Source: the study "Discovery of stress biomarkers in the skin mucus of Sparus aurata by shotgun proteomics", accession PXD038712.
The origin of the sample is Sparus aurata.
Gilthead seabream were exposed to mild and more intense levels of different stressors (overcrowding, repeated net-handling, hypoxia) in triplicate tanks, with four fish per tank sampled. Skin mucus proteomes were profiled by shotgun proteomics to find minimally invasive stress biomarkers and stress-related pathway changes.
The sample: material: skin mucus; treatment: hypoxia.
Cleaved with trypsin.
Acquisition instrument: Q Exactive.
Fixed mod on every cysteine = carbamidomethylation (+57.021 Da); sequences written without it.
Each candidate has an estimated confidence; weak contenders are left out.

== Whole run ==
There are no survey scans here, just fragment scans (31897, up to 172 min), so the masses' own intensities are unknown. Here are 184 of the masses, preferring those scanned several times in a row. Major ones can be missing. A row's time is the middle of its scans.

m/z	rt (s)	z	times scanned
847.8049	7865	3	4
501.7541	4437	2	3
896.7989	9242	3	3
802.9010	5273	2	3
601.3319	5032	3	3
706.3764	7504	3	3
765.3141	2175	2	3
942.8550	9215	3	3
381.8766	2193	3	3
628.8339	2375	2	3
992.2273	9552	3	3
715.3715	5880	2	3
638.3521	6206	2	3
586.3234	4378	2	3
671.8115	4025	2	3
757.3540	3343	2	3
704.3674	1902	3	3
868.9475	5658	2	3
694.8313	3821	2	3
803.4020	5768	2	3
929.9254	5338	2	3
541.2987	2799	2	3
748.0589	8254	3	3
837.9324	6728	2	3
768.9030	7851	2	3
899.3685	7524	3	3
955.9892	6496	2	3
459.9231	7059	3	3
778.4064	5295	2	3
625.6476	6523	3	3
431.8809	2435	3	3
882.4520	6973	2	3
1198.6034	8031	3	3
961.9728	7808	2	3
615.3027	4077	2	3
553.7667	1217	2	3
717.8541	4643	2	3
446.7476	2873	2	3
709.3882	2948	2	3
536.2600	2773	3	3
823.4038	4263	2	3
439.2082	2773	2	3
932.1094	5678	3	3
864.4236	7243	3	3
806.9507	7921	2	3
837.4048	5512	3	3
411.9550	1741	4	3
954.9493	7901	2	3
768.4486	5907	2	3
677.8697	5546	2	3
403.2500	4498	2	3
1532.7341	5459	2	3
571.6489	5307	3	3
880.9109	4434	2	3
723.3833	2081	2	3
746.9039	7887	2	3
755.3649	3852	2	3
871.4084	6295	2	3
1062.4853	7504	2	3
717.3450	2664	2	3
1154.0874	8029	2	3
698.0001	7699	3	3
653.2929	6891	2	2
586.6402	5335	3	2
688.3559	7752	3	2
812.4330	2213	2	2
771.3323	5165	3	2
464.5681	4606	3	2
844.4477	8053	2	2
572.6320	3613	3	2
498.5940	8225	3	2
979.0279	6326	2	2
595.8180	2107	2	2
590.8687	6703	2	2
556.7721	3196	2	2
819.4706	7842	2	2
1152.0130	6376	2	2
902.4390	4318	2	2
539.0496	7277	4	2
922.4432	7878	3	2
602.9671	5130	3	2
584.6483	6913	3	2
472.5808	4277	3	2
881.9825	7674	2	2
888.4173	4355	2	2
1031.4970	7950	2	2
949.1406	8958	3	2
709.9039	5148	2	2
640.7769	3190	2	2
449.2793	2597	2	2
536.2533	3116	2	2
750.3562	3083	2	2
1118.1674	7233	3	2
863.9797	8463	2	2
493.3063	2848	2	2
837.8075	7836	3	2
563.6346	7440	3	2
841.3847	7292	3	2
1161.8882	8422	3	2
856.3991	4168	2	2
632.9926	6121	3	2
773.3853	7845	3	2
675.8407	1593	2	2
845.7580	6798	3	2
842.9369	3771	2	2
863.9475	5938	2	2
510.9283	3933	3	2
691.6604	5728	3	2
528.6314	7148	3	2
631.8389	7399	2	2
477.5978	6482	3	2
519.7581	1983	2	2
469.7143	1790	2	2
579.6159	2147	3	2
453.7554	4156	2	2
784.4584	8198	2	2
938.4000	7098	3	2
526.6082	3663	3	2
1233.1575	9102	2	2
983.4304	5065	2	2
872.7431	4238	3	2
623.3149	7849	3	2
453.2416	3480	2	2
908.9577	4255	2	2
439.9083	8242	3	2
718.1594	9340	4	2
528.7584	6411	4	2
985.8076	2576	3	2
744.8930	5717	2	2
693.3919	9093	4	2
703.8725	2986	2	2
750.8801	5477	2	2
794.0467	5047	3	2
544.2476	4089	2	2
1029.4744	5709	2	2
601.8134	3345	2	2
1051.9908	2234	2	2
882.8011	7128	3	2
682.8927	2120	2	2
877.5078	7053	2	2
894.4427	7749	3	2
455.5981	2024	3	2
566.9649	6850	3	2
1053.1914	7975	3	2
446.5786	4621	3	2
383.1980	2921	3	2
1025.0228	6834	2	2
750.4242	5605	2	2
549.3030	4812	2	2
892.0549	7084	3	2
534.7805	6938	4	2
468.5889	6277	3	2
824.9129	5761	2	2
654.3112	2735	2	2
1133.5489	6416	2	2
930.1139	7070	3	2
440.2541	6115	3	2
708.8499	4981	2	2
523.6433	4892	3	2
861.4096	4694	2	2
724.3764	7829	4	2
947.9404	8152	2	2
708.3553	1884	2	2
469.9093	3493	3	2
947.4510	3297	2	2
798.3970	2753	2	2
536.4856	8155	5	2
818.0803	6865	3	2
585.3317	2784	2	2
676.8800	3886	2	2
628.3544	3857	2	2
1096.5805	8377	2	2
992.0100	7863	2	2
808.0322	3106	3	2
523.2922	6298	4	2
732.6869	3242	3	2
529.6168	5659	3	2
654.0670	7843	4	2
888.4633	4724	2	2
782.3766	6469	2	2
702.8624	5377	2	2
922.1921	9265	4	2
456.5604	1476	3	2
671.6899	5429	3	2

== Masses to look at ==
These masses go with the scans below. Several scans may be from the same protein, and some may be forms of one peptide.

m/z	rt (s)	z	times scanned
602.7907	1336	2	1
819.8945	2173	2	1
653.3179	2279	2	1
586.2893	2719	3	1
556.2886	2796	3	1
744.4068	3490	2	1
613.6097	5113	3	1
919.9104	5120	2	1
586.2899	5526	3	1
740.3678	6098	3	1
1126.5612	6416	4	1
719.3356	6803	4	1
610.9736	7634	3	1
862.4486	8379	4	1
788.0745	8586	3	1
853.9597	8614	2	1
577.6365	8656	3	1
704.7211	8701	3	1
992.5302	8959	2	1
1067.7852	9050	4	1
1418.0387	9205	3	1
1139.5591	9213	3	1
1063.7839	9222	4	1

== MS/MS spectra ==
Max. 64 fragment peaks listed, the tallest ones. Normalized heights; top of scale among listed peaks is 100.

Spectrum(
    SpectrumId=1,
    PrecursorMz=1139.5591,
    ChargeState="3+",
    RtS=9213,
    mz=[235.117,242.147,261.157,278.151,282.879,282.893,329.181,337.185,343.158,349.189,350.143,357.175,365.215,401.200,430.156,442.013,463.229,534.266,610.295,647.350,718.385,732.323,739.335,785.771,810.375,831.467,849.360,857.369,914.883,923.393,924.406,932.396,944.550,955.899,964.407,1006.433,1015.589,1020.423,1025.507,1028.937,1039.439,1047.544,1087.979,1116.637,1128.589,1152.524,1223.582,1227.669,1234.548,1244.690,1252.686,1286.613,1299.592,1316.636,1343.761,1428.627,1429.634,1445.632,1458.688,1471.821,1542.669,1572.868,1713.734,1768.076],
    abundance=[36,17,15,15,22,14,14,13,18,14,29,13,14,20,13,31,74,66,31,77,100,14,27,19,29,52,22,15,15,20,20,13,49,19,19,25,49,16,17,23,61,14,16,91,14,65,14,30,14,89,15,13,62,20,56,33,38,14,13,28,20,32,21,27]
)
Peaks accounted for:
235.117,b2
261.157,int. IF
329.181,int. TQV
343.158,int. NDL
349.189,y3
350.143,b3
430.156,int. EAND
463.229,b4
534.266,y5
610.295,b5
647.350,y6
718.385,y7
739.335,b6
810.375,b7
831.467,y8
857.369,b15++
924.406,b8
944.550,y9
964.407,b17-H2O++
1015.589,y10
1028.937,b18-NH3++
1039.439,b9
1116.637,y11
1152.524,b10
1227.669,y12-NH3
1244.690,y12
1299.592,b11
1343.761,y13
1428.627,b12
1429.634,b12 iso1
1471.821,y14
1542.669,b13
1572.868,y15
1713.734,b15
Call: PHDIFEANDLFENGNMTQVQTALLALANMAK
Match probability: 0.99
Runners-up: none in contention
Source protein: Calponin (cnn2, A0A671UK19)

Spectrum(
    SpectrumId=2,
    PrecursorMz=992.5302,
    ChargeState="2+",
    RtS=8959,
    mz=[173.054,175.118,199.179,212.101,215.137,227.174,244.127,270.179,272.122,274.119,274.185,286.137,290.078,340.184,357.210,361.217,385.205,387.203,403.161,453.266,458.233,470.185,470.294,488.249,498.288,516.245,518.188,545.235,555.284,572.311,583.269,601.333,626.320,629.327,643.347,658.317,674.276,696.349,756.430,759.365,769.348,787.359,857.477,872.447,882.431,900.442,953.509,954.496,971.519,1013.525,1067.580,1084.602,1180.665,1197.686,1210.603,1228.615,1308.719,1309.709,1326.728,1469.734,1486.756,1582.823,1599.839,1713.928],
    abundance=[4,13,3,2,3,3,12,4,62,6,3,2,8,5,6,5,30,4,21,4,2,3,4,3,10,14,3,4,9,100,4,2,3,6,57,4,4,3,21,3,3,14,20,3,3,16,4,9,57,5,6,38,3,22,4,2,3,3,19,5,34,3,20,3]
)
Peaks accounted for:
173.054,b2
175.118,y1
199.179,int. IL-CO
212.101,int. PN
215.137,int. TL
227.174,int. IL
244.127,a3
270.179,int. GVI
272.122,b3
274.119,int. LC
274.185,y2
290.078,int. CE
357.210,a4
361.217,y3
385.205,b4
387.203,int. ILC
403.161,int. LCE
458.233,y4-NH3
470.294,a5
498.288,b5
516.245,int. ILCE
555.284,y5-NH3
572.311,y5
626.320,y6-NH3
643.347,y6
658.317,b6
756.430,y7
759.365,a7
769.348,b7-H2O
787.359,b7
857.477,y8
872.447,a8
882.431,b8-H2O
900.442,b8
953.509,y9-H2O
954.496,y9-NH3
971.519,y9
1013.525,b9
1067.580,y10-NH3
1084.602,y10
1180.665,y11-NH3
1197.686,y11
1210.603,b11-H2O
1228.615,b11
1308.719,y12-H2O
1309.709,y12-NH3
1326.728,y12
1469.734,y13-NH3
1486.756,y13
1582.823,y14-NH3
1599.839,y14
Call: DGVILCELINTLAPNSVR
Match probability: 0.99
Runners-up: none in contention
Source protein: Calponin (cnn2, A0A671UK19)

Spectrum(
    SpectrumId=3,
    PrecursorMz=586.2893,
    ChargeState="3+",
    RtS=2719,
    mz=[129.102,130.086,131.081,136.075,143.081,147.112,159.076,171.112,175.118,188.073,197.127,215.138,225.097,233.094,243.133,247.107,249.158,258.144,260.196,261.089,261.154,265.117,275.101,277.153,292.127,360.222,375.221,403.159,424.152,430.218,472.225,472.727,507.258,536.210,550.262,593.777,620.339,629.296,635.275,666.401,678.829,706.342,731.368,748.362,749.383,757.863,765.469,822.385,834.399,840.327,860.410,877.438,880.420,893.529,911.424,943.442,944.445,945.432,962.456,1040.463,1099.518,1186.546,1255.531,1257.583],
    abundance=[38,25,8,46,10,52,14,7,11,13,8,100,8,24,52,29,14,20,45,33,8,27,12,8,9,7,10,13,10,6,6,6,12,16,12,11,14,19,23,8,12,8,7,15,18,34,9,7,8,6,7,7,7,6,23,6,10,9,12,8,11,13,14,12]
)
Peaks accounted for:
129.102,y1-H2O
130.086,y1-NH3
131.081,int. SA-CO
147.112,y1
159.076,int. SA
171.112,int. AV
215.138,a2
225.097,int. SH
233.094,int. ME-CO
243.133,b2
258.144,int. SAV
260.196,y2
261.089,int. ME
375.221,y3
472.727,y8-H2O++
550.262,y9++
593.777,y10++
629.296,y11++
678.829,y12++
706.342,y6
757.863,y14++
822.385,y15++
834.399,y7
944.445,y8-H2O
945.432,y8-NH3
962.456,y8
1099.518,y9
1186.546,y10
1257.583,y11
Call: LESAVASHQQAMEDLK
Match probability: 0.99
Runners-up: none in contention
Source protein: CAP-Gly domain containing linker protein 1 (CLIP1, A0A671VVG4)
Probably mixed in: EYQELM[Oxidation]NVK, charge 2, m/z 585.28; its peaks: y3 360.222, y4 507.258, y5 620.339, y6 749.383, y7 877.438

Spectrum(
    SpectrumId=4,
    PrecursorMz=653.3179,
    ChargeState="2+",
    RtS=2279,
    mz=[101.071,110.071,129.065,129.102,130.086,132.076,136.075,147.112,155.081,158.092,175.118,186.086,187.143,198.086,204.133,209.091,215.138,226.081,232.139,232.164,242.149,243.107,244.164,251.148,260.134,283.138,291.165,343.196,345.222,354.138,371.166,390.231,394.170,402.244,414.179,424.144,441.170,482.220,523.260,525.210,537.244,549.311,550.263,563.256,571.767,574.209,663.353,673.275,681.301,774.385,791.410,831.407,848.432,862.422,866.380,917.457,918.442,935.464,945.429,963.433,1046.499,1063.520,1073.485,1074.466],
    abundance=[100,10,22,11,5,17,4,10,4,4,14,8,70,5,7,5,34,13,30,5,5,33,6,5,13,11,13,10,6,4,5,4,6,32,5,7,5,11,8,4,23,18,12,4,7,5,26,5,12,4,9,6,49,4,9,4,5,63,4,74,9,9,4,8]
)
Peaks accounted for:
101.071,a2
129.065,b2
158.092,y1-NH3
175.118,y1
186.086,int. AN
226.081,b3-NH3
232.139,y2
243.107,b3
345.222,y3
354.138,b4-NH3
371.166,b4
402.244,y4
441.170,b5-NH3
523.260,y10-H2O++
549.311,y5
663.353,y6
774.385,y7-NH3
791.410,y7
831.407,y8-NH3
848.432,y8
917.457,y9-H2O
918.442,y9-NH3
935.464,y9
1046.499,y10-NH3
1063.520,y10
Call: GANQSGQNFGLGR
Match probability: 0.99
Runners-up: none in contention
Source protein: Calponin (cnn2, A0A671UK19)

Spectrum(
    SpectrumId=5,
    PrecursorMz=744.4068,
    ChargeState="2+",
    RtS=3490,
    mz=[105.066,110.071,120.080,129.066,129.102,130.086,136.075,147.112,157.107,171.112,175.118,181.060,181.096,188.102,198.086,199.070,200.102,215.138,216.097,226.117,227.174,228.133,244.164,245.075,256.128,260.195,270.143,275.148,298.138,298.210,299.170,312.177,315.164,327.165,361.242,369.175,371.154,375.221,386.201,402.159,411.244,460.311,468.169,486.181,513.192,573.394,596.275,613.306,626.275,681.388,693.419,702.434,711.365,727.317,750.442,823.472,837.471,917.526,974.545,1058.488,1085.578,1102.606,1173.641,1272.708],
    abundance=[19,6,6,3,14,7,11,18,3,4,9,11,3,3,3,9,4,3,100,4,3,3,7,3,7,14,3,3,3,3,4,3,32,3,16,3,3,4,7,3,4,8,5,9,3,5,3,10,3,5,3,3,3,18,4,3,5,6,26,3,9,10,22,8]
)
Peaks accounted for:
129.102,y1-H2O
130.086,y1-NH3
147.112,y1
171.112,int. VA
188.102,a2
198.086,b2-H2O
199.070,b2-NH3
200.102,int. AQ
215.138,int. TL
216.097,b2
228.133,int. QV
260.195,y2
298.138,b3-NH3
299.170,int. QVA
315.164,b3
361.242,y3
369.175,b4-NH3
386.201,b4
402.159,int. GSQE
460.311,y4
573.394,y5
702.434,y6
917.526,y8
974.545,y9
1085.578,y10-NH3
1102.606,y10
1173.641,y11
1272.708,y12
Call: SQVAQGSQELVTLK
Match probability: 0.99
Runners-up: none in contention
Source protein: CAP-Gly domain containing linker protein 1 (CLIP1, A0A671VVG4)

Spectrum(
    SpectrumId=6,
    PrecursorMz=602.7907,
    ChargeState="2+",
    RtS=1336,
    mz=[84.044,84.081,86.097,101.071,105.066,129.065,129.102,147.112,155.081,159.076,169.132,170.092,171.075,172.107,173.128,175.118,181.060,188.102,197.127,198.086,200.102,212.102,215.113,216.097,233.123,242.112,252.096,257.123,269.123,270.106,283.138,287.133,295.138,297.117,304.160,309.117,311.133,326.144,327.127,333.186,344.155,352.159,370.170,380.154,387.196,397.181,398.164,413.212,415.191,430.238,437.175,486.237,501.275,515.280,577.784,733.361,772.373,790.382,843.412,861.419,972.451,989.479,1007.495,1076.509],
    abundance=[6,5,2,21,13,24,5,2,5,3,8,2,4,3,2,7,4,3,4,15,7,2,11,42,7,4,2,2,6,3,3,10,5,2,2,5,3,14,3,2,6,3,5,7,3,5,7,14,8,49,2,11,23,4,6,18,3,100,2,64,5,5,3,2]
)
Peaks accounted for:
84.044,immonium Q-NH3
101.071,a2
129.065,b2
155.081,int. PG
159.076,int. AS
172.107,int. QA-CO
175.118,y1
188.102,a3
198.086,b3-H2O
200.102,int. QA
216.097,b3
257.123,int. QAG
269.123,int. ASQ-H2O
287.133,int. ASQ
326.144,b4-H2O
327.127,b4-NH3
333.186,y3
344.155,b4
387.196,a5
397.181,b5-H2O
398.164,b5-NH3
413.212,y4-NH3
415.191,b5
430.238,y4
486.237,y10-H2O++
501.275,y5
733.361,y7
772.373,y8-H2O
790.382,y8
843.412,y9-H2O
861.419,y9
972.451,y10-NH3
989.479,y10
1076.509,y11
Call: GASQAGMTAPGTR
Match probability: 0.99
Runners-up: none in contention
Source protein: Calponin (cnn2, A0A671UK19)

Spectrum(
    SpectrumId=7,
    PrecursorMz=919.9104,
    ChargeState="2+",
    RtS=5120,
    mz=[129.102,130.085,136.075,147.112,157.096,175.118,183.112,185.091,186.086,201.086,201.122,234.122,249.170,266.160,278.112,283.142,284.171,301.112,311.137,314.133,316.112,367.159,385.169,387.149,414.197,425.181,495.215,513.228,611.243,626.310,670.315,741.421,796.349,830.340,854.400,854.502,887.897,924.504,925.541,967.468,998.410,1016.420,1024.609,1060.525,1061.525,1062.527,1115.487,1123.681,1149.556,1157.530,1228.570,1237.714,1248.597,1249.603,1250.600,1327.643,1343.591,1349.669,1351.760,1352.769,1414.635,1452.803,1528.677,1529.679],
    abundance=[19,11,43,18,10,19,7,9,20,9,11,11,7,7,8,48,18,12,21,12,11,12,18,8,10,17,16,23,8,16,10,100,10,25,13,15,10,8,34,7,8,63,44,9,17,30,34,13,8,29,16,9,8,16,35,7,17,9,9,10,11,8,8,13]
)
Peaks accounted for:
129.102,y1-H2O
130.085,y1-NH3
136.075,immonium Y
147.112,y1
266.160,y2-H2O
283.142,a2
284.171,y2
301.112,int. NAD
311.137,b2
387.149,int. QEE
414.197,int. NADL
425.181,b3
611.243,b5
670.315,y5
830.340,y6
998.410,y7-H2O
1016.420,y7
1115.487,y8
1228.570,y9
1343.591,y10
1414.635,y11
1528.677,y12
1529.679,y12 iso1
Call: FYNADLVWCQEEHK
Match probability: 0.99
Runners-up: none in contention
Source protein: 2-oxoglutarate dehydrogenase complex component E1 (OGDH, A0A671TLQ0)

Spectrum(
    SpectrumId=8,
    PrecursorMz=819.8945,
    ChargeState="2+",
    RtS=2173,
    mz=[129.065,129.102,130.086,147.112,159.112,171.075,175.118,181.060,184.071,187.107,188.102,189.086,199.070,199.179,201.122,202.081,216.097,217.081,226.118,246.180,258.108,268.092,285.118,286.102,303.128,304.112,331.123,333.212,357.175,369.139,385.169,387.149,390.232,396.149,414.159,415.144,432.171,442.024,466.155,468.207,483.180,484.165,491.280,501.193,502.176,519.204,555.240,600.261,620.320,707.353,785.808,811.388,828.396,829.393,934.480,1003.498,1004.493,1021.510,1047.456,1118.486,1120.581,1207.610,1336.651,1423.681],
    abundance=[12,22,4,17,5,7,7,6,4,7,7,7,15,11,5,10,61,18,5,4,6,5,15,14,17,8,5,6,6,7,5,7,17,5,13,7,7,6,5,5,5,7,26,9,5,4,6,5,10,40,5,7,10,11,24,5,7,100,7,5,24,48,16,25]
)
Peaks accounted for:
129.102,y1-H2O
130.086,y1-NH3
147.112,y1
159.112,int. SV-CO
184.071,int. NS-H2O
187.107,int. SV
188.102,a2
189.086,int. SE-CO
199.070,b2-NH3
201.122,int. LS
202.081,int. NS
216.097,b2
217.081,int. SE
246.180,y2
285.118,b3-H2O
286.102,b3-NH3
303.128,b3
304.112,int. SES
331.123,int. NSE
333.212,y3
390.232,y4
414.159,b4-H2O
415.144,b4-NH3
432.171,b4
491.280,y5
501.193,b5-H2O
502.176,b5-NH3
519.204,b5
600.261,b6-H2O
620.320,y6
707.353,y7
934.480,y9
1003.498,y10-H2O
1004.493,y10-NH3
1021.510,y10
1120.581,y11
1207.610,y12
1336.651,y13
1423.681,y14
Call: TNSESVSNLSETGSVK
Match probability: 0.99
Runners-up: none in contention
Source protein: CAP-Gly domain containing linker protein 1 (CLIP1, A0A671VVG4)

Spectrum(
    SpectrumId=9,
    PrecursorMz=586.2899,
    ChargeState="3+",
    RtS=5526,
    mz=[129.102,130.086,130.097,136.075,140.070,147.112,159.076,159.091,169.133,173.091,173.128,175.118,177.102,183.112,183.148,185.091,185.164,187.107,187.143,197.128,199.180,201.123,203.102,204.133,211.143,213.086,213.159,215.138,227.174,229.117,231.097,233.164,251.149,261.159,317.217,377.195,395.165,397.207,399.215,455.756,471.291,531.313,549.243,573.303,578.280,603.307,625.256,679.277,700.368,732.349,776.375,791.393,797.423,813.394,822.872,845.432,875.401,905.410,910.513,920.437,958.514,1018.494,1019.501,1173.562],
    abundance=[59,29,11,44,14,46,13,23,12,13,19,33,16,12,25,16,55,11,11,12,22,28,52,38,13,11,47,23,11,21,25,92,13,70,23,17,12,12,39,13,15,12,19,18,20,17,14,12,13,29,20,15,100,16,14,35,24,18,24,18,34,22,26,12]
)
Peaks accounted for:
129.102,y1-H2O
130.086,y1-NH3
147.112,y1
187.107,y2-NH3
203.102,a2
204.133,y2
213.086,b2-H2O
231.097,b2
317.217,y3
395.165,int. EQH
531.313,y5
549.243,b9++
625.256,b5
791.393,y7
920.437,y8
1019.501,y9
Call: TEEQHLVEMEDVLGK
Match probability: 0.90
Runners-up: none in contention
Source protein: CAP-Gly domain containing linker protein 1 (CLIP1, A0A671VVG4)

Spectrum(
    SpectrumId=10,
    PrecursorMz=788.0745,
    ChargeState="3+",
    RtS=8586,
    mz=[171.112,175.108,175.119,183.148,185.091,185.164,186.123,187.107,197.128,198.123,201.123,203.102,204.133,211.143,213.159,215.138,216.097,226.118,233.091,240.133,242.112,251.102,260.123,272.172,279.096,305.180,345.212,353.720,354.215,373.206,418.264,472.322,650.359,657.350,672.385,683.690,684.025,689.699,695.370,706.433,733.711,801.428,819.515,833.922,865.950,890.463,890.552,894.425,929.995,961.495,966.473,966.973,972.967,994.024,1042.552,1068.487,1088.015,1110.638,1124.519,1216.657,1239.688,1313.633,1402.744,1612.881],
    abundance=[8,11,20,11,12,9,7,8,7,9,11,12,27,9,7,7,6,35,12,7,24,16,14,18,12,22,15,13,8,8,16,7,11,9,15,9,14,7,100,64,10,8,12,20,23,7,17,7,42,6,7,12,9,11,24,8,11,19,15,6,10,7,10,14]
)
Peaks accounted for:
186.123,y2-H2O
187.107,y2-NH3
201.123,y4-NH3++
204.133,y2
251.102,a2
279.096,b2
305.180,y3
354.215,int. PQK
418.264,y4
672.385,y11++
695.370,y17+++
733.711,y18+++
801.428,y13++
865.950,y14++
929.995,y15++
961.495,y8
972.967,b15++
994.024,y16++
1042.552,y17++
Call: YDPQKEEELRIWIEDITGK
Match probability: 0.90
Runners-up: none in contention
Source protein: Calponin (cnn2, A0A671UK19)
Probably mixed in: TTGIVLDSGDGVSHTVPIYEGYALPHAILR, charge 4, m/z 788.67; its peaks: y1 175.119, b2 203.102, b3 260.123, b4 373.206, y4 472.322, y6 706.433, y7 819.515, y8 890.552, y10 1110.638, y11 1239.688, y12 1402.744, y14 1612.881

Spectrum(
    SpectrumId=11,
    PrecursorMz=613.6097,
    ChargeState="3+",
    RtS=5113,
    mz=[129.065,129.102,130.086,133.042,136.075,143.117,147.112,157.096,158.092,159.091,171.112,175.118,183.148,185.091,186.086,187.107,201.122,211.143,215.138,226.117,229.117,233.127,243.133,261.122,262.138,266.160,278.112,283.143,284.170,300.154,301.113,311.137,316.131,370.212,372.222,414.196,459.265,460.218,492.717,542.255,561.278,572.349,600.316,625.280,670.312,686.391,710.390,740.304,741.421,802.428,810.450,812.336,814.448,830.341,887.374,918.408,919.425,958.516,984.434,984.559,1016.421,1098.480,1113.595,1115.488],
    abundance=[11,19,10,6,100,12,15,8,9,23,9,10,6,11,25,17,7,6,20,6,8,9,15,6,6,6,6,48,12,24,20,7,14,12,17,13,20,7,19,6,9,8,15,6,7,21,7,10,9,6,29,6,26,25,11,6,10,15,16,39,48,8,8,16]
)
Same neutral mass as scan 7, in a different charge state and at about the same time. Shared peaks include scan 7's b2, y1, y2, y5, y6, y7 and y8.
Peaks accounted for:
129.102,y1-H2O
130.086,y1-NH3
133.042,immonium C(cam)
136.075,immonium Y
147.112,y1
159.091,immonium W
266.160,y2-H2O
283.143,a2
284.170,y2
301.113,int. NAD
311.137,b2
414.196,int. NADL
542.255,y4
670.312,y5
812.336,y6-H2O
830.341,y6
1016.421,y7
1115.488,y8
Call: FYNADLVWCQEEHK
Match probability: 0.99
Runners-up: none in contention
Source protein: 2-oxoglutarate dehydrogenase complex component E1 (OGDH, A0A671TLQ0)
Probably mixed in: IEGLQNLGNLR, charge 2, m/z 613.85; its peaks: y1 175.118, b2 243.133, b3 300.154, y4 459.265, y5 572.349, y6 686.391, y7 814.448, y9 984.559, y10 1113.595

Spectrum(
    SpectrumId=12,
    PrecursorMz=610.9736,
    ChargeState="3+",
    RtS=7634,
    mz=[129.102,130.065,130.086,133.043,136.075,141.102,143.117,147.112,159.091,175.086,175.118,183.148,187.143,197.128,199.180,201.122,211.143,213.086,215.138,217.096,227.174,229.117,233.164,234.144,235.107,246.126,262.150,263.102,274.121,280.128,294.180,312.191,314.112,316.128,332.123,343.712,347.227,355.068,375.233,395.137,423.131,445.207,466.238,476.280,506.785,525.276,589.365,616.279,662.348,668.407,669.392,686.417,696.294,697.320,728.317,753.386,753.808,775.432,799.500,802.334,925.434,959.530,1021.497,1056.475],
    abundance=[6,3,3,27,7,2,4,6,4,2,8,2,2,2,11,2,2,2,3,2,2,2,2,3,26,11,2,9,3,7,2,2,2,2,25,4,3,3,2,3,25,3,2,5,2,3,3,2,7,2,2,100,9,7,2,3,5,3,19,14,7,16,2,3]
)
Peaks accounted for:
129.102,y1-H2O
130.086,y1-NH3
147.112,y1
159.091,immonium W
234.144,y2
347.227,y3
662.348,y5
697.320,b7
775.432,y6
925.434,b9
1021.497,y8
1056.475,b10
Call: GDARPAEIDMIWELSK
Match probability: 0.90
Runners-up: none in contention
Source protein: NADH dehydrogenase [ubiquinone] flavoprotein 1, mitochondrial (NDUFV1, A0A0F6MX03)

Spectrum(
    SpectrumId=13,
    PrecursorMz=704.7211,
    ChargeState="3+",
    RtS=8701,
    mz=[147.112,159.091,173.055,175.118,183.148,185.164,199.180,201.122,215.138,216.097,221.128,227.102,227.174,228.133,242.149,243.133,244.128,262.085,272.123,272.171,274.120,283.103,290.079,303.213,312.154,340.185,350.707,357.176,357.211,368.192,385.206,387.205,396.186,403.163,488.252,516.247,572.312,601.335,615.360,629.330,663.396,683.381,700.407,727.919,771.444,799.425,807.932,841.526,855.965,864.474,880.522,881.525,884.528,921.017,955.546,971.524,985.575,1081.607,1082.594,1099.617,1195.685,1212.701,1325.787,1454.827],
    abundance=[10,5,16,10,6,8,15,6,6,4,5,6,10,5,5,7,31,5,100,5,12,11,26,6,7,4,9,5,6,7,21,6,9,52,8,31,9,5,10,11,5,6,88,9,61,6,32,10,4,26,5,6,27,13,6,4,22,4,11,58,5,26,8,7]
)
Against scan 2, this peptide measures about 128.10 Da heavier. Shared peaks include that scan's b2, b3 and b4. Shifted by that mass: scan 2's y1 to 303.213 (y2 here), y5 to 700.407 (y6 here), y6 to 771.444 (y7 here), y7 to 884.528 (y8 here), y8 to 985.575 (y9 here).
Peaks accounted for:
147.112,y1
173.055,b2
199.180,int. IL-CO
215.138,int. TL
216.097,int. NT
227.174,int. IL
228.133,int. IN
243.133,int. EL
244.128,a3
262.085,int. CE-CO
272.123,b3
274.120,int. LC
290.079,int. CE
303.213,y2
350.707,y6++
357.211,a4
385.206,b4
387.205,int. ILC
403.163,int. LCE
516.247,int. ILCE
663.396,y12++
683.381,y6-NH3
700.407,y6
727.919,y13++
771.444,y7
799.425,y14-NH3++
807.932,y14++
855.965,y15-NH3++
864.474,y15++
884.528,y8
921.017,y16++
985.575,y9
1081.607,y10-H2O
1082.594,y10-NH3
1099.617,y10
1195.685,y11-NH3
1212.701,y11
1325.787,y12
1454.827,y13
Call: DGVILCELINTLAPNSVRK
Match probability: 0.99
Runners-up: none in contention
Source protein: Calponin (cnn2, A0A671UK19)

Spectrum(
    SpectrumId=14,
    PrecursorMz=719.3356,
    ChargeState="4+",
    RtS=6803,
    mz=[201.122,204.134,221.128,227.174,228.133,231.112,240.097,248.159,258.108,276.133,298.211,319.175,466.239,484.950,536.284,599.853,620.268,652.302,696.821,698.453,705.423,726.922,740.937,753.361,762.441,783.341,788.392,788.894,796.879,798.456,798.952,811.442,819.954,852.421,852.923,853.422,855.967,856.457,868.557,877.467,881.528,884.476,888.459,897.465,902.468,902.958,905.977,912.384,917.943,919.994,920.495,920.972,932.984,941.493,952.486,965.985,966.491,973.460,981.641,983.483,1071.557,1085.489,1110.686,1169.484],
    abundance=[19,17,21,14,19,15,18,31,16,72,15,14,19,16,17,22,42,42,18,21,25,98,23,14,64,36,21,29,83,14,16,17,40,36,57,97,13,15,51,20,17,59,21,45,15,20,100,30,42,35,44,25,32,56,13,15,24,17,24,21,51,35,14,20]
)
Peaks accounted for:
248.159,y2
466.239,b5
652.302,b7
696.821,y11++
753.361,y12++
783.341,b8
796.879,y13++
853.422,y14++
912.384,b9
917.943,y15++
973.460,y16-NH3++
1169.484,b11
Call: ATGHVGEMEQEISLLRDDQEQMETK
Match probability: 0.90
Runners-up: none in contention
Source protein: CAP-Gly domain containing linker protein 1 (CLIP1, A0A671VVG4)

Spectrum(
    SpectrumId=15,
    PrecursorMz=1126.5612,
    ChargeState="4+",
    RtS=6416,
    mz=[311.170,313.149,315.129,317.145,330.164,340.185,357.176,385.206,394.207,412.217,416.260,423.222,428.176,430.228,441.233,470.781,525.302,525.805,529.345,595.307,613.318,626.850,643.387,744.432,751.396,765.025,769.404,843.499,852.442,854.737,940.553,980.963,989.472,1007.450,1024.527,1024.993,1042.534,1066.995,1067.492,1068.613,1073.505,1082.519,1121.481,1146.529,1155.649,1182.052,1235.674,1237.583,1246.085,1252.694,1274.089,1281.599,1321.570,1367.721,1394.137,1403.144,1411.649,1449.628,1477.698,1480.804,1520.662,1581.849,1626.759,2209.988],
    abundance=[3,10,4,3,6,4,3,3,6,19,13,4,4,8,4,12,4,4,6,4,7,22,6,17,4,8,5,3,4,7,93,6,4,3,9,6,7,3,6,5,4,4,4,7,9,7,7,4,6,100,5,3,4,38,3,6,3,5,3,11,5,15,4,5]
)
Peaks accounted for: nothing assigned
Call: no reliable match

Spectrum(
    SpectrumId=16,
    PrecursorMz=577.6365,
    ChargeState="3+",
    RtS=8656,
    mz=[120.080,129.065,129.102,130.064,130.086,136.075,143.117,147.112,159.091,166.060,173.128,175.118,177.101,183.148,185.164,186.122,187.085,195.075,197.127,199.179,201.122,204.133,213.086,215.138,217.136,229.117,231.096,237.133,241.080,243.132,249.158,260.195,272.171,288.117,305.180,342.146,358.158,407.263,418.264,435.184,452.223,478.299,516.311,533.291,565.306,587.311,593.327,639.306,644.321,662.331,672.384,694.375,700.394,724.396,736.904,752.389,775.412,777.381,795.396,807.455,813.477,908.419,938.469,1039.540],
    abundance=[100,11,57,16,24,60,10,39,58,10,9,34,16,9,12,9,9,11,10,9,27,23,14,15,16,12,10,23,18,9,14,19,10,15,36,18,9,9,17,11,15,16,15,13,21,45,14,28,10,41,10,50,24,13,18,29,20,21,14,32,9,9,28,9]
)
Relative to scan 10, this peptide measures about 631.31 Da lighter. Recurring here: scan 10's y2, y3, y4 and y11++.
Peaks accounted for:
129.102,y1-H2O
130.086,y1-NH3
147.112,y1
159.091,immonium W
186.122,y2-H2O
201.122,y4-NH3++
204.133,y2
231.096,a2
241.080,b2-H2O
305.180,y3
358.158,int. IED
418.264,y4
533.291,y5
639.306,b5-H2O
644.321,y6-H2O
662.331,y6
672.384,y11++
736.904,y12++
752.389,b6-H2O
775.412,y7
938.469,b7-H2O
Call: EEELRIWIEDITGK
Match probability: 0.99
Runners-up: none in contention
Source protein: Calponin (cnn2, A0A671UK19)

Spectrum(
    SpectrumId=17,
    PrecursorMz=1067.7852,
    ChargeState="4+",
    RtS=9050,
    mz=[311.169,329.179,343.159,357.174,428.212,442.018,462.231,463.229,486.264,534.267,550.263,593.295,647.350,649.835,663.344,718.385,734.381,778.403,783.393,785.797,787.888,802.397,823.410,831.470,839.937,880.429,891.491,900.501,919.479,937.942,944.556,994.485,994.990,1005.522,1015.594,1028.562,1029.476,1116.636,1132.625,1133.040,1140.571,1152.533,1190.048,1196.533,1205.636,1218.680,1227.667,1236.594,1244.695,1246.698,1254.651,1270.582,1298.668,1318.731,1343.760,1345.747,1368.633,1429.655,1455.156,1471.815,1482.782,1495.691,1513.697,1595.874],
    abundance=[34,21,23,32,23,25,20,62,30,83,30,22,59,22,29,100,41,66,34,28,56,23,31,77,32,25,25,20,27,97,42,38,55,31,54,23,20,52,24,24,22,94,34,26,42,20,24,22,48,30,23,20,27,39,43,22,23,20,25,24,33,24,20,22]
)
Compared with scan 1, the neutral mass is about 851.46 Da heavier. Recurring here: scan 1's y7, y8, y9, y10, y11, y12, y13 and y14.
Peaks accounted for:
311.169,int. TQV-H2O
329.179,int. TQV
343.159,int. NDL
357.174,b4-H2O
463.229,y4
534.267,y5
593.295,b11++
647.350,y6
649.835,b12++
718.385,y7
787.888,b14++
823.410,b15++
831.470,y8
880.429,b16++
937.942,b17++
944.556,y9
994.485,b18++
994.990,b18++ iso1
1015.594,y10
1116.636,y11
1227.667,y12-NH3
1244.695,y12
1298.668,b12
1343.760,y13
1471.815,y14
Call: ATTTYGLKPHDIFEANDLFENGNM[Oxidation]TQVQTALLALANMAK
Match probability: 0.90
Runners-up: none in contention
Source protein: Calponin (cnn2, A0A671UK19)

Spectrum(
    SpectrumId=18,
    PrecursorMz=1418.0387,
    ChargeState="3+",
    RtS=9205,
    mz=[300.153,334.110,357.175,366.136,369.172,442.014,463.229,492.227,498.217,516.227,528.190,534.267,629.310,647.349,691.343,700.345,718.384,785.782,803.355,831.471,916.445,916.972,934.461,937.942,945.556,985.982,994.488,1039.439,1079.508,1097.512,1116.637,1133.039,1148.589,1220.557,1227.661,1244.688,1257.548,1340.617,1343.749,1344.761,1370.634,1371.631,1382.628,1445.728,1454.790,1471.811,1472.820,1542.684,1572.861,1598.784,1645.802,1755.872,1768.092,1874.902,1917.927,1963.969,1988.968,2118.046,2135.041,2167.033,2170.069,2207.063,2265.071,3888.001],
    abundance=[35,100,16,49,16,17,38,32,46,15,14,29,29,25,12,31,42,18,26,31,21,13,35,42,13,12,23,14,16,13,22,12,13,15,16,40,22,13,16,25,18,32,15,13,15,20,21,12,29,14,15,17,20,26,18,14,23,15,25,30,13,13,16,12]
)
Against scan 17, the neutral mass is about 16.02 Da lighter. Recurring here: that scan's y5, y6, y7, y8, y11, y12, y13 and y14.
Peaks accounted for:
357.175,b4-H2O
463.229,y4
534.267,y5
647.349,y6
718.384,y7
831.471,y8
937.942,b17++
985.982,b18-NH3++
994.488,b18++
1116.637,y11
1227.661,y12-NH3
1244.688,y12
1340.617,b24++
1343.749,y13
1344.761,y13 iso1
1382.628,b25-NH3++
1445.728,b13
1454.790,y14-NH3
1471.811,y14
1472.820,y14 iso1
1572.861,y15
1645.802,b15
1874.902,b17
2118.046,y20
2135.041,b19
Call: ATTTYGLKPHDIFEANDLFENGNMTQVQTALLALANMAK
Match probability: 0.90
Runners-up: none in contention
Source protein: Calponin (cnn2, A0A671UK19)

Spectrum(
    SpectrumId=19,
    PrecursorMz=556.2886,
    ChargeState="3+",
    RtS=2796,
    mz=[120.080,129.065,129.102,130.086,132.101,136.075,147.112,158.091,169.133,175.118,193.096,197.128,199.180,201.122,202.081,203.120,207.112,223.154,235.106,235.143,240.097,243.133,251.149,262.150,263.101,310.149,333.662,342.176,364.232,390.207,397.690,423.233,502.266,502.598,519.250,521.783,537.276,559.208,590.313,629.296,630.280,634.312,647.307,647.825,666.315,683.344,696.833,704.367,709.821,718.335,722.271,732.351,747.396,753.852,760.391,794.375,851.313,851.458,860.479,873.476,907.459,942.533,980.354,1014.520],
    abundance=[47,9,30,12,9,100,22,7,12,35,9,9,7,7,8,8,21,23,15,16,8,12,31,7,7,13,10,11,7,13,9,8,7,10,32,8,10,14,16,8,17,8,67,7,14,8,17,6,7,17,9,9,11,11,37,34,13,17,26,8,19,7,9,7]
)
Peaks accounted for:
158.091,y1-NH3
175.118,y1
262.150,y2
310.149,b3
333.662,b6++
390.207,y3
397.690,b7++
423.233,b4
502.266,b9-NH3++
519.250,y4
537.276,b5
629.296,y5-H2O
630.280,y5-NH3
647.307,y5
666.315,b6
760.391,y6
794.375,b7
873.476,y7
907.459,b8
Call: TAHLNEQLLQEQSR
Match probability: 0.99
Runners-up: none in contention
Source protein: CAP-Gly domain containing linker protein 1 (CLIP1, A0A671VVG4)

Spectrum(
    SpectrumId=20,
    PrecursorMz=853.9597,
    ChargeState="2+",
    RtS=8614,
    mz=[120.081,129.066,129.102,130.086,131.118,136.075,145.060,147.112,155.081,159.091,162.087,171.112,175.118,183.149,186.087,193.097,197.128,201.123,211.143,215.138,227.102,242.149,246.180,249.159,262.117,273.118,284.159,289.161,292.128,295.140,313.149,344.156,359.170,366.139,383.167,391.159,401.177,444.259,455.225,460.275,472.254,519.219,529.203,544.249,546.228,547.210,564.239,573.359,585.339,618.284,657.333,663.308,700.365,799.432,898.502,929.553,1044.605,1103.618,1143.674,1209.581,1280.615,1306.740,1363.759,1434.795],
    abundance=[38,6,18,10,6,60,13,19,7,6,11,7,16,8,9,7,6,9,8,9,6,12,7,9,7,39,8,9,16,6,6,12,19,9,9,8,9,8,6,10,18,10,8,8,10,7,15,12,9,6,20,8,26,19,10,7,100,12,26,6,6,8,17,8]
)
Peaks accounted for:
120.081,immonium F
129.066,int. AG
129.102,y1-H2O
130.086,y1-NH3
136.075,immonium Y
145.060,b2
147.112,y1
186.087,int. GQ
197.128,int. VP
246.180,y2
262.117,int. FN
273.118,b3
292.128,int. AGY
344.156,b4
359.170,int. PFN
383.167,b5-H2O
401.177,b5
460.275,y4
472.254,int. PFNI
546.228,b6-H2O
547.210,b6-NH3
564.239,b6
573.359,y5
585.339,int. PFNIL
663.308,b7
700.365,int. PFNILD
1044.605,y9
1143.674,y10
1306.740,y11
1363.759,y12
1434.795,y13
Call: SGQAGYVPFNILDVVK
Match probability: 0.99
Runners-up: none in contention
Source protein: Epidermal growth factor receptor kinase substrate 8-like protein 2 (EPS8L2, A0A671W9C0)

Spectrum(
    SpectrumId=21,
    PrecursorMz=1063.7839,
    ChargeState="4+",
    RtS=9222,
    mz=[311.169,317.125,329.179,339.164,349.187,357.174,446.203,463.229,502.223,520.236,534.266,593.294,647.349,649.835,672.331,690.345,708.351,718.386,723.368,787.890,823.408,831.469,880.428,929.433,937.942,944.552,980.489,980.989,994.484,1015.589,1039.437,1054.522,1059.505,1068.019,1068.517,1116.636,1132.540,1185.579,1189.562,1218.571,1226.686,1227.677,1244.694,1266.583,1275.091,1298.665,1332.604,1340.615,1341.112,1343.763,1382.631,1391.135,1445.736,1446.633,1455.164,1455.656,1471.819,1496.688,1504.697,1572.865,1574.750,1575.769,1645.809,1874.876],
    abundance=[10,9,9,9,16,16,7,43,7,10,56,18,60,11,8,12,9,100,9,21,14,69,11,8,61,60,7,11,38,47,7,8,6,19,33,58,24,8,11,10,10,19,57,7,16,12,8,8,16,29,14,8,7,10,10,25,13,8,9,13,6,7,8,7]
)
Same neutral mass as scan 18, in a different charge state and at about the same time. Recurring here: that scan's y6, y7, y8, y11, y12, y13, y14 and y15.
Peaks accounted for:
311.169,int. TQV-H2O
317.125,int. ANM
329.179,int. TQV
349.187,y3
357.174,b4-H2O
446.203,y4-NH3
463.229,y4
520.236,b5-H2O
534.266,y5
593.294,b11++
647.349,y6
649.835,b12++
690.345,b7-H2O
708.351,b7
718.386,y7
723.368,b13++
787.890,b14++
823.408,b15++
831.469,y8
880.428,b16++
929.433,b17-NH3++
937.942,b17++
944.552,y9
994.484,b18++
1015.589,y10
1068.019,b19++
1068.517,b19++ iso1
1116.636,y11
1132.540,b20++
1185.579,b11
1189.562,b21++
1226.686,y12-H2O
1227.677,y12-NH3
1244.694,y12
1266.583,b23-NH3++
1275.091,b23++
1298.665,b12
1340.615,b24++
1341.112,b24++ iso1
1343.763,y13
1382.631,b25-NH3++
1391.135,b25++
1445.736,b13
1455.164,b26++
1455.656,b26++ iso1
1471.819,y14
1504.697,b27++
1572.865,y15
1645.809,b15
1874.876,b17
Call: ATTTYGLKPHDIFEANDLFENGNMTQVQTALLALANMAK
Match probability: 0.99
Runners-up: none in contention
Source protein: Calponin (cnn2, A0A671UK19)

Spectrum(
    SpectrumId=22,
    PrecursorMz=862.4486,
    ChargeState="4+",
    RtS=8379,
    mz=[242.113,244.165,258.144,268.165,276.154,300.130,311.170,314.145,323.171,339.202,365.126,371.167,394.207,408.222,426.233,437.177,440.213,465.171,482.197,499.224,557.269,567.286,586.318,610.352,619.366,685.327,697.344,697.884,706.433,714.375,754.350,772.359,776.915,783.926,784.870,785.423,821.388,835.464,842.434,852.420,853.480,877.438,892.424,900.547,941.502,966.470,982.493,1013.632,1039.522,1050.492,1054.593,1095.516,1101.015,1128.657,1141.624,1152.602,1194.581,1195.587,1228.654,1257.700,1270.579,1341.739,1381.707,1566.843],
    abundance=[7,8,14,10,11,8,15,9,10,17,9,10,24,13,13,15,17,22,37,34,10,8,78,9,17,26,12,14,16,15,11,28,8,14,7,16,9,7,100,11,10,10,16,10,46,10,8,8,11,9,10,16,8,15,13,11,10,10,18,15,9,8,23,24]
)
Peaks accounted for:
258.144,y2-H2O
268.165,int. PLG
276.154,y2
300.130,b3
311.170,int. PNV
314.145,int. ANAG
323.171,int. GAPP
339.202,int. PQL
371.167,b4
394.207,int. PPGAA
426.233,int. QSPL
440.213,int. PNVE
482.197,b6-NH3
499.224,b6
557.269,int. PPGAAY
586.318,y5
697.344,y6-NH3
714.375,y6
783.926,y15++
785.423,y7
821.388,b10
842.434,y8
892.424,b11
941.502,y9
1054.593,y10
1141.624,y11
1228.654,y12
1270.579,b14
1341.739,y13
1566.843,y15
Call: NANAGAPPGAAYQSPLGLSAAPQLSSLVGAQPNVEK selected as M+1
Match probability: 0.90
Runners-up: none in contention
Source protein: 2-oxoglutarate dehydrogenase complex component E1 (OGDH, A0A671TLQ0)

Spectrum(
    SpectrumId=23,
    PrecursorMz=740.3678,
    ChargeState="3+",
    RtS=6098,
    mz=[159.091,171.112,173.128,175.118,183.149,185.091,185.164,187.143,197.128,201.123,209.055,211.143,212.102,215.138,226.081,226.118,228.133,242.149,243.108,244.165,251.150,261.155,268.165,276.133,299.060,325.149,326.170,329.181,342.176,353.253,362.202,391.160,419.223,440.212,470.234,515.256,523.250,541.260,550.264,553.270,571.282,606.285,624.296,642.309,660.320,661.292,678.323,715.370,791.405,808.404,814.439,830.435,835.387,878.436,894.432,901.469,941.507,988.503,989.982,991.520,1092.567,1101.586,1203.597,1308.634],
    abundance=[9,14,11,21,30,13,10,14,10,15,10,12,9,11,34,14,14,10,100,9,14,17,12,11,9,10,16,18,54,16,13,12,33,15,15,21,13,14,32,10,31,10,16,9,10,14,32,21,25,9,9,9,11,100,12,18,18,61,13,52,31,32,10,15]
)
Peaks accounted for:
173.128,int. IS-CO
187.143,int. TI-CO
197.128,int. TI-H2O
201.123,int. IS
215.138,int. TI
226.081,b2-NH3
228.133,int. QV
242.149,int. LQ
243.108,b2
261.155,y2
325.149,b3-NH3
329.181,int. VQT
342.176,b3
362.202,y3
419.223,y4
470.234,b4
550.264,y5
553.270,b5-H2O
571.282,b5
661.292,y6-NH3
678.323,y6
791.405,y7
878.436,y8
894.432,b8-H2O
991.520,y9
1092.567,y10
Call: NQVQTP[Oxidation]LDNTTISLQMGTNK
Match probability: 0.99
Runners-up: none in contention
Source protein: Calponin (cnn2, A0A671UK19)

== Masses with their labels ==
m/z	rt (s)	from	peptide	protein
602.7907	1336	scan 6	GASQAGMTAPGTR	cnn2
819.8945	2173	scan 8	TNSESVSNLSETGSVK	CLIP1
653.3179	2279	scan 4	GANQSGQNFGLGR	cnn2
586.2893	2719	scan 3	LESAVASHQQAMEDLK	CLIP1
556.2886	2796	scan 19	TAHLNEQLLQEQSR	CLIP1
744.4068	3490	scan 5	SQVAQGSQELVTLK	CLIP1
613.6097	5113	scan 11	FYNADLVWCQEEHK	OGDH
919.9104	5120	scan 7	FYNADLVWCQEEHK	OGDH
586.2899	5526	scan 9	TEEQHLVEMEDVLGK	CLIP1
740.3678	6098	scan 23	NQVQTP[Oxidation]LDNTTISLQMGTNK	cnn2
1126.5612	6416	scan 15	no label	-
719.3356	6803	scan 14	ATGHVGEMEQEISLLRDDQEQMETK	CLIP1
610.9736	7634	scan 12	GDARPAEIDMIWELSK	NDUFV1
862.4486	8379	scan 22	NANAGAPPGAAYQSPLGLSAAPQLSSLVGAQPNVEK selected as M+1	OGDH
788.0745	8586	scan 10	YDPQKEEELRIWIEDITGK	cnn2
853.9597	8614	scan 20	SGQAGYVPFNILDVVK	EPS8L2
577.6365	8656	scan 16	EEELRIWIEDITGK	cnn2
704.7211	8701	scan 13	DGVILCELINTLAPNSVRK	cnn2
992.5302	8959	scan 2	DGVILCELINTLAPNSVR	cnn2
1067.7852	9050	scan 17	ATTTYGLKPHDIFEANDLFENGNM[Oxidation]TQVQTALLALANMAK	cnn2
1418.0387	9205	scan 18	ATTTYGLKPHDIFEANDLFENGNMTQVQTALLALANMAK	cnn2
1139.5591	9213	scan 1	PHDIFEANDLFENGNMTQVQTALLALANMAK	cnn2
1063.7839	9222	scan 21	ATTTYGLKPHDIFEANDLFENGNMTQVQTALLALANMAK	cnn2

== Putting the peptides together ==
- Scans 1, 2, 4, 6, 10, 13, 16, 17, 18, 21 and 23: 9 peptides of Calponin (cnn2, A0A671UK19). These scans cover residues 23-41, 53-71, 91-129, 192-224 and 251-263 of its 316 residues.
- Scans 3, 5, 8, 9, 14 and 19: 6 peptides of CAP-Gly domain containing linker protein 1 (CLIP1, A0A671VVG4). These scans cover residues 187-202, 375-399, 607-622, 700-714, 755-768 and 939-952 of its 2240 residues.
- Scans 7, 11 and 22: 2 peptides of 2-oxoglutarate dehydrogenase complex component E1 (OGDH, A0A671TLQ0). These scans cover residues 88-123 and 979-992 of its 1054 residues.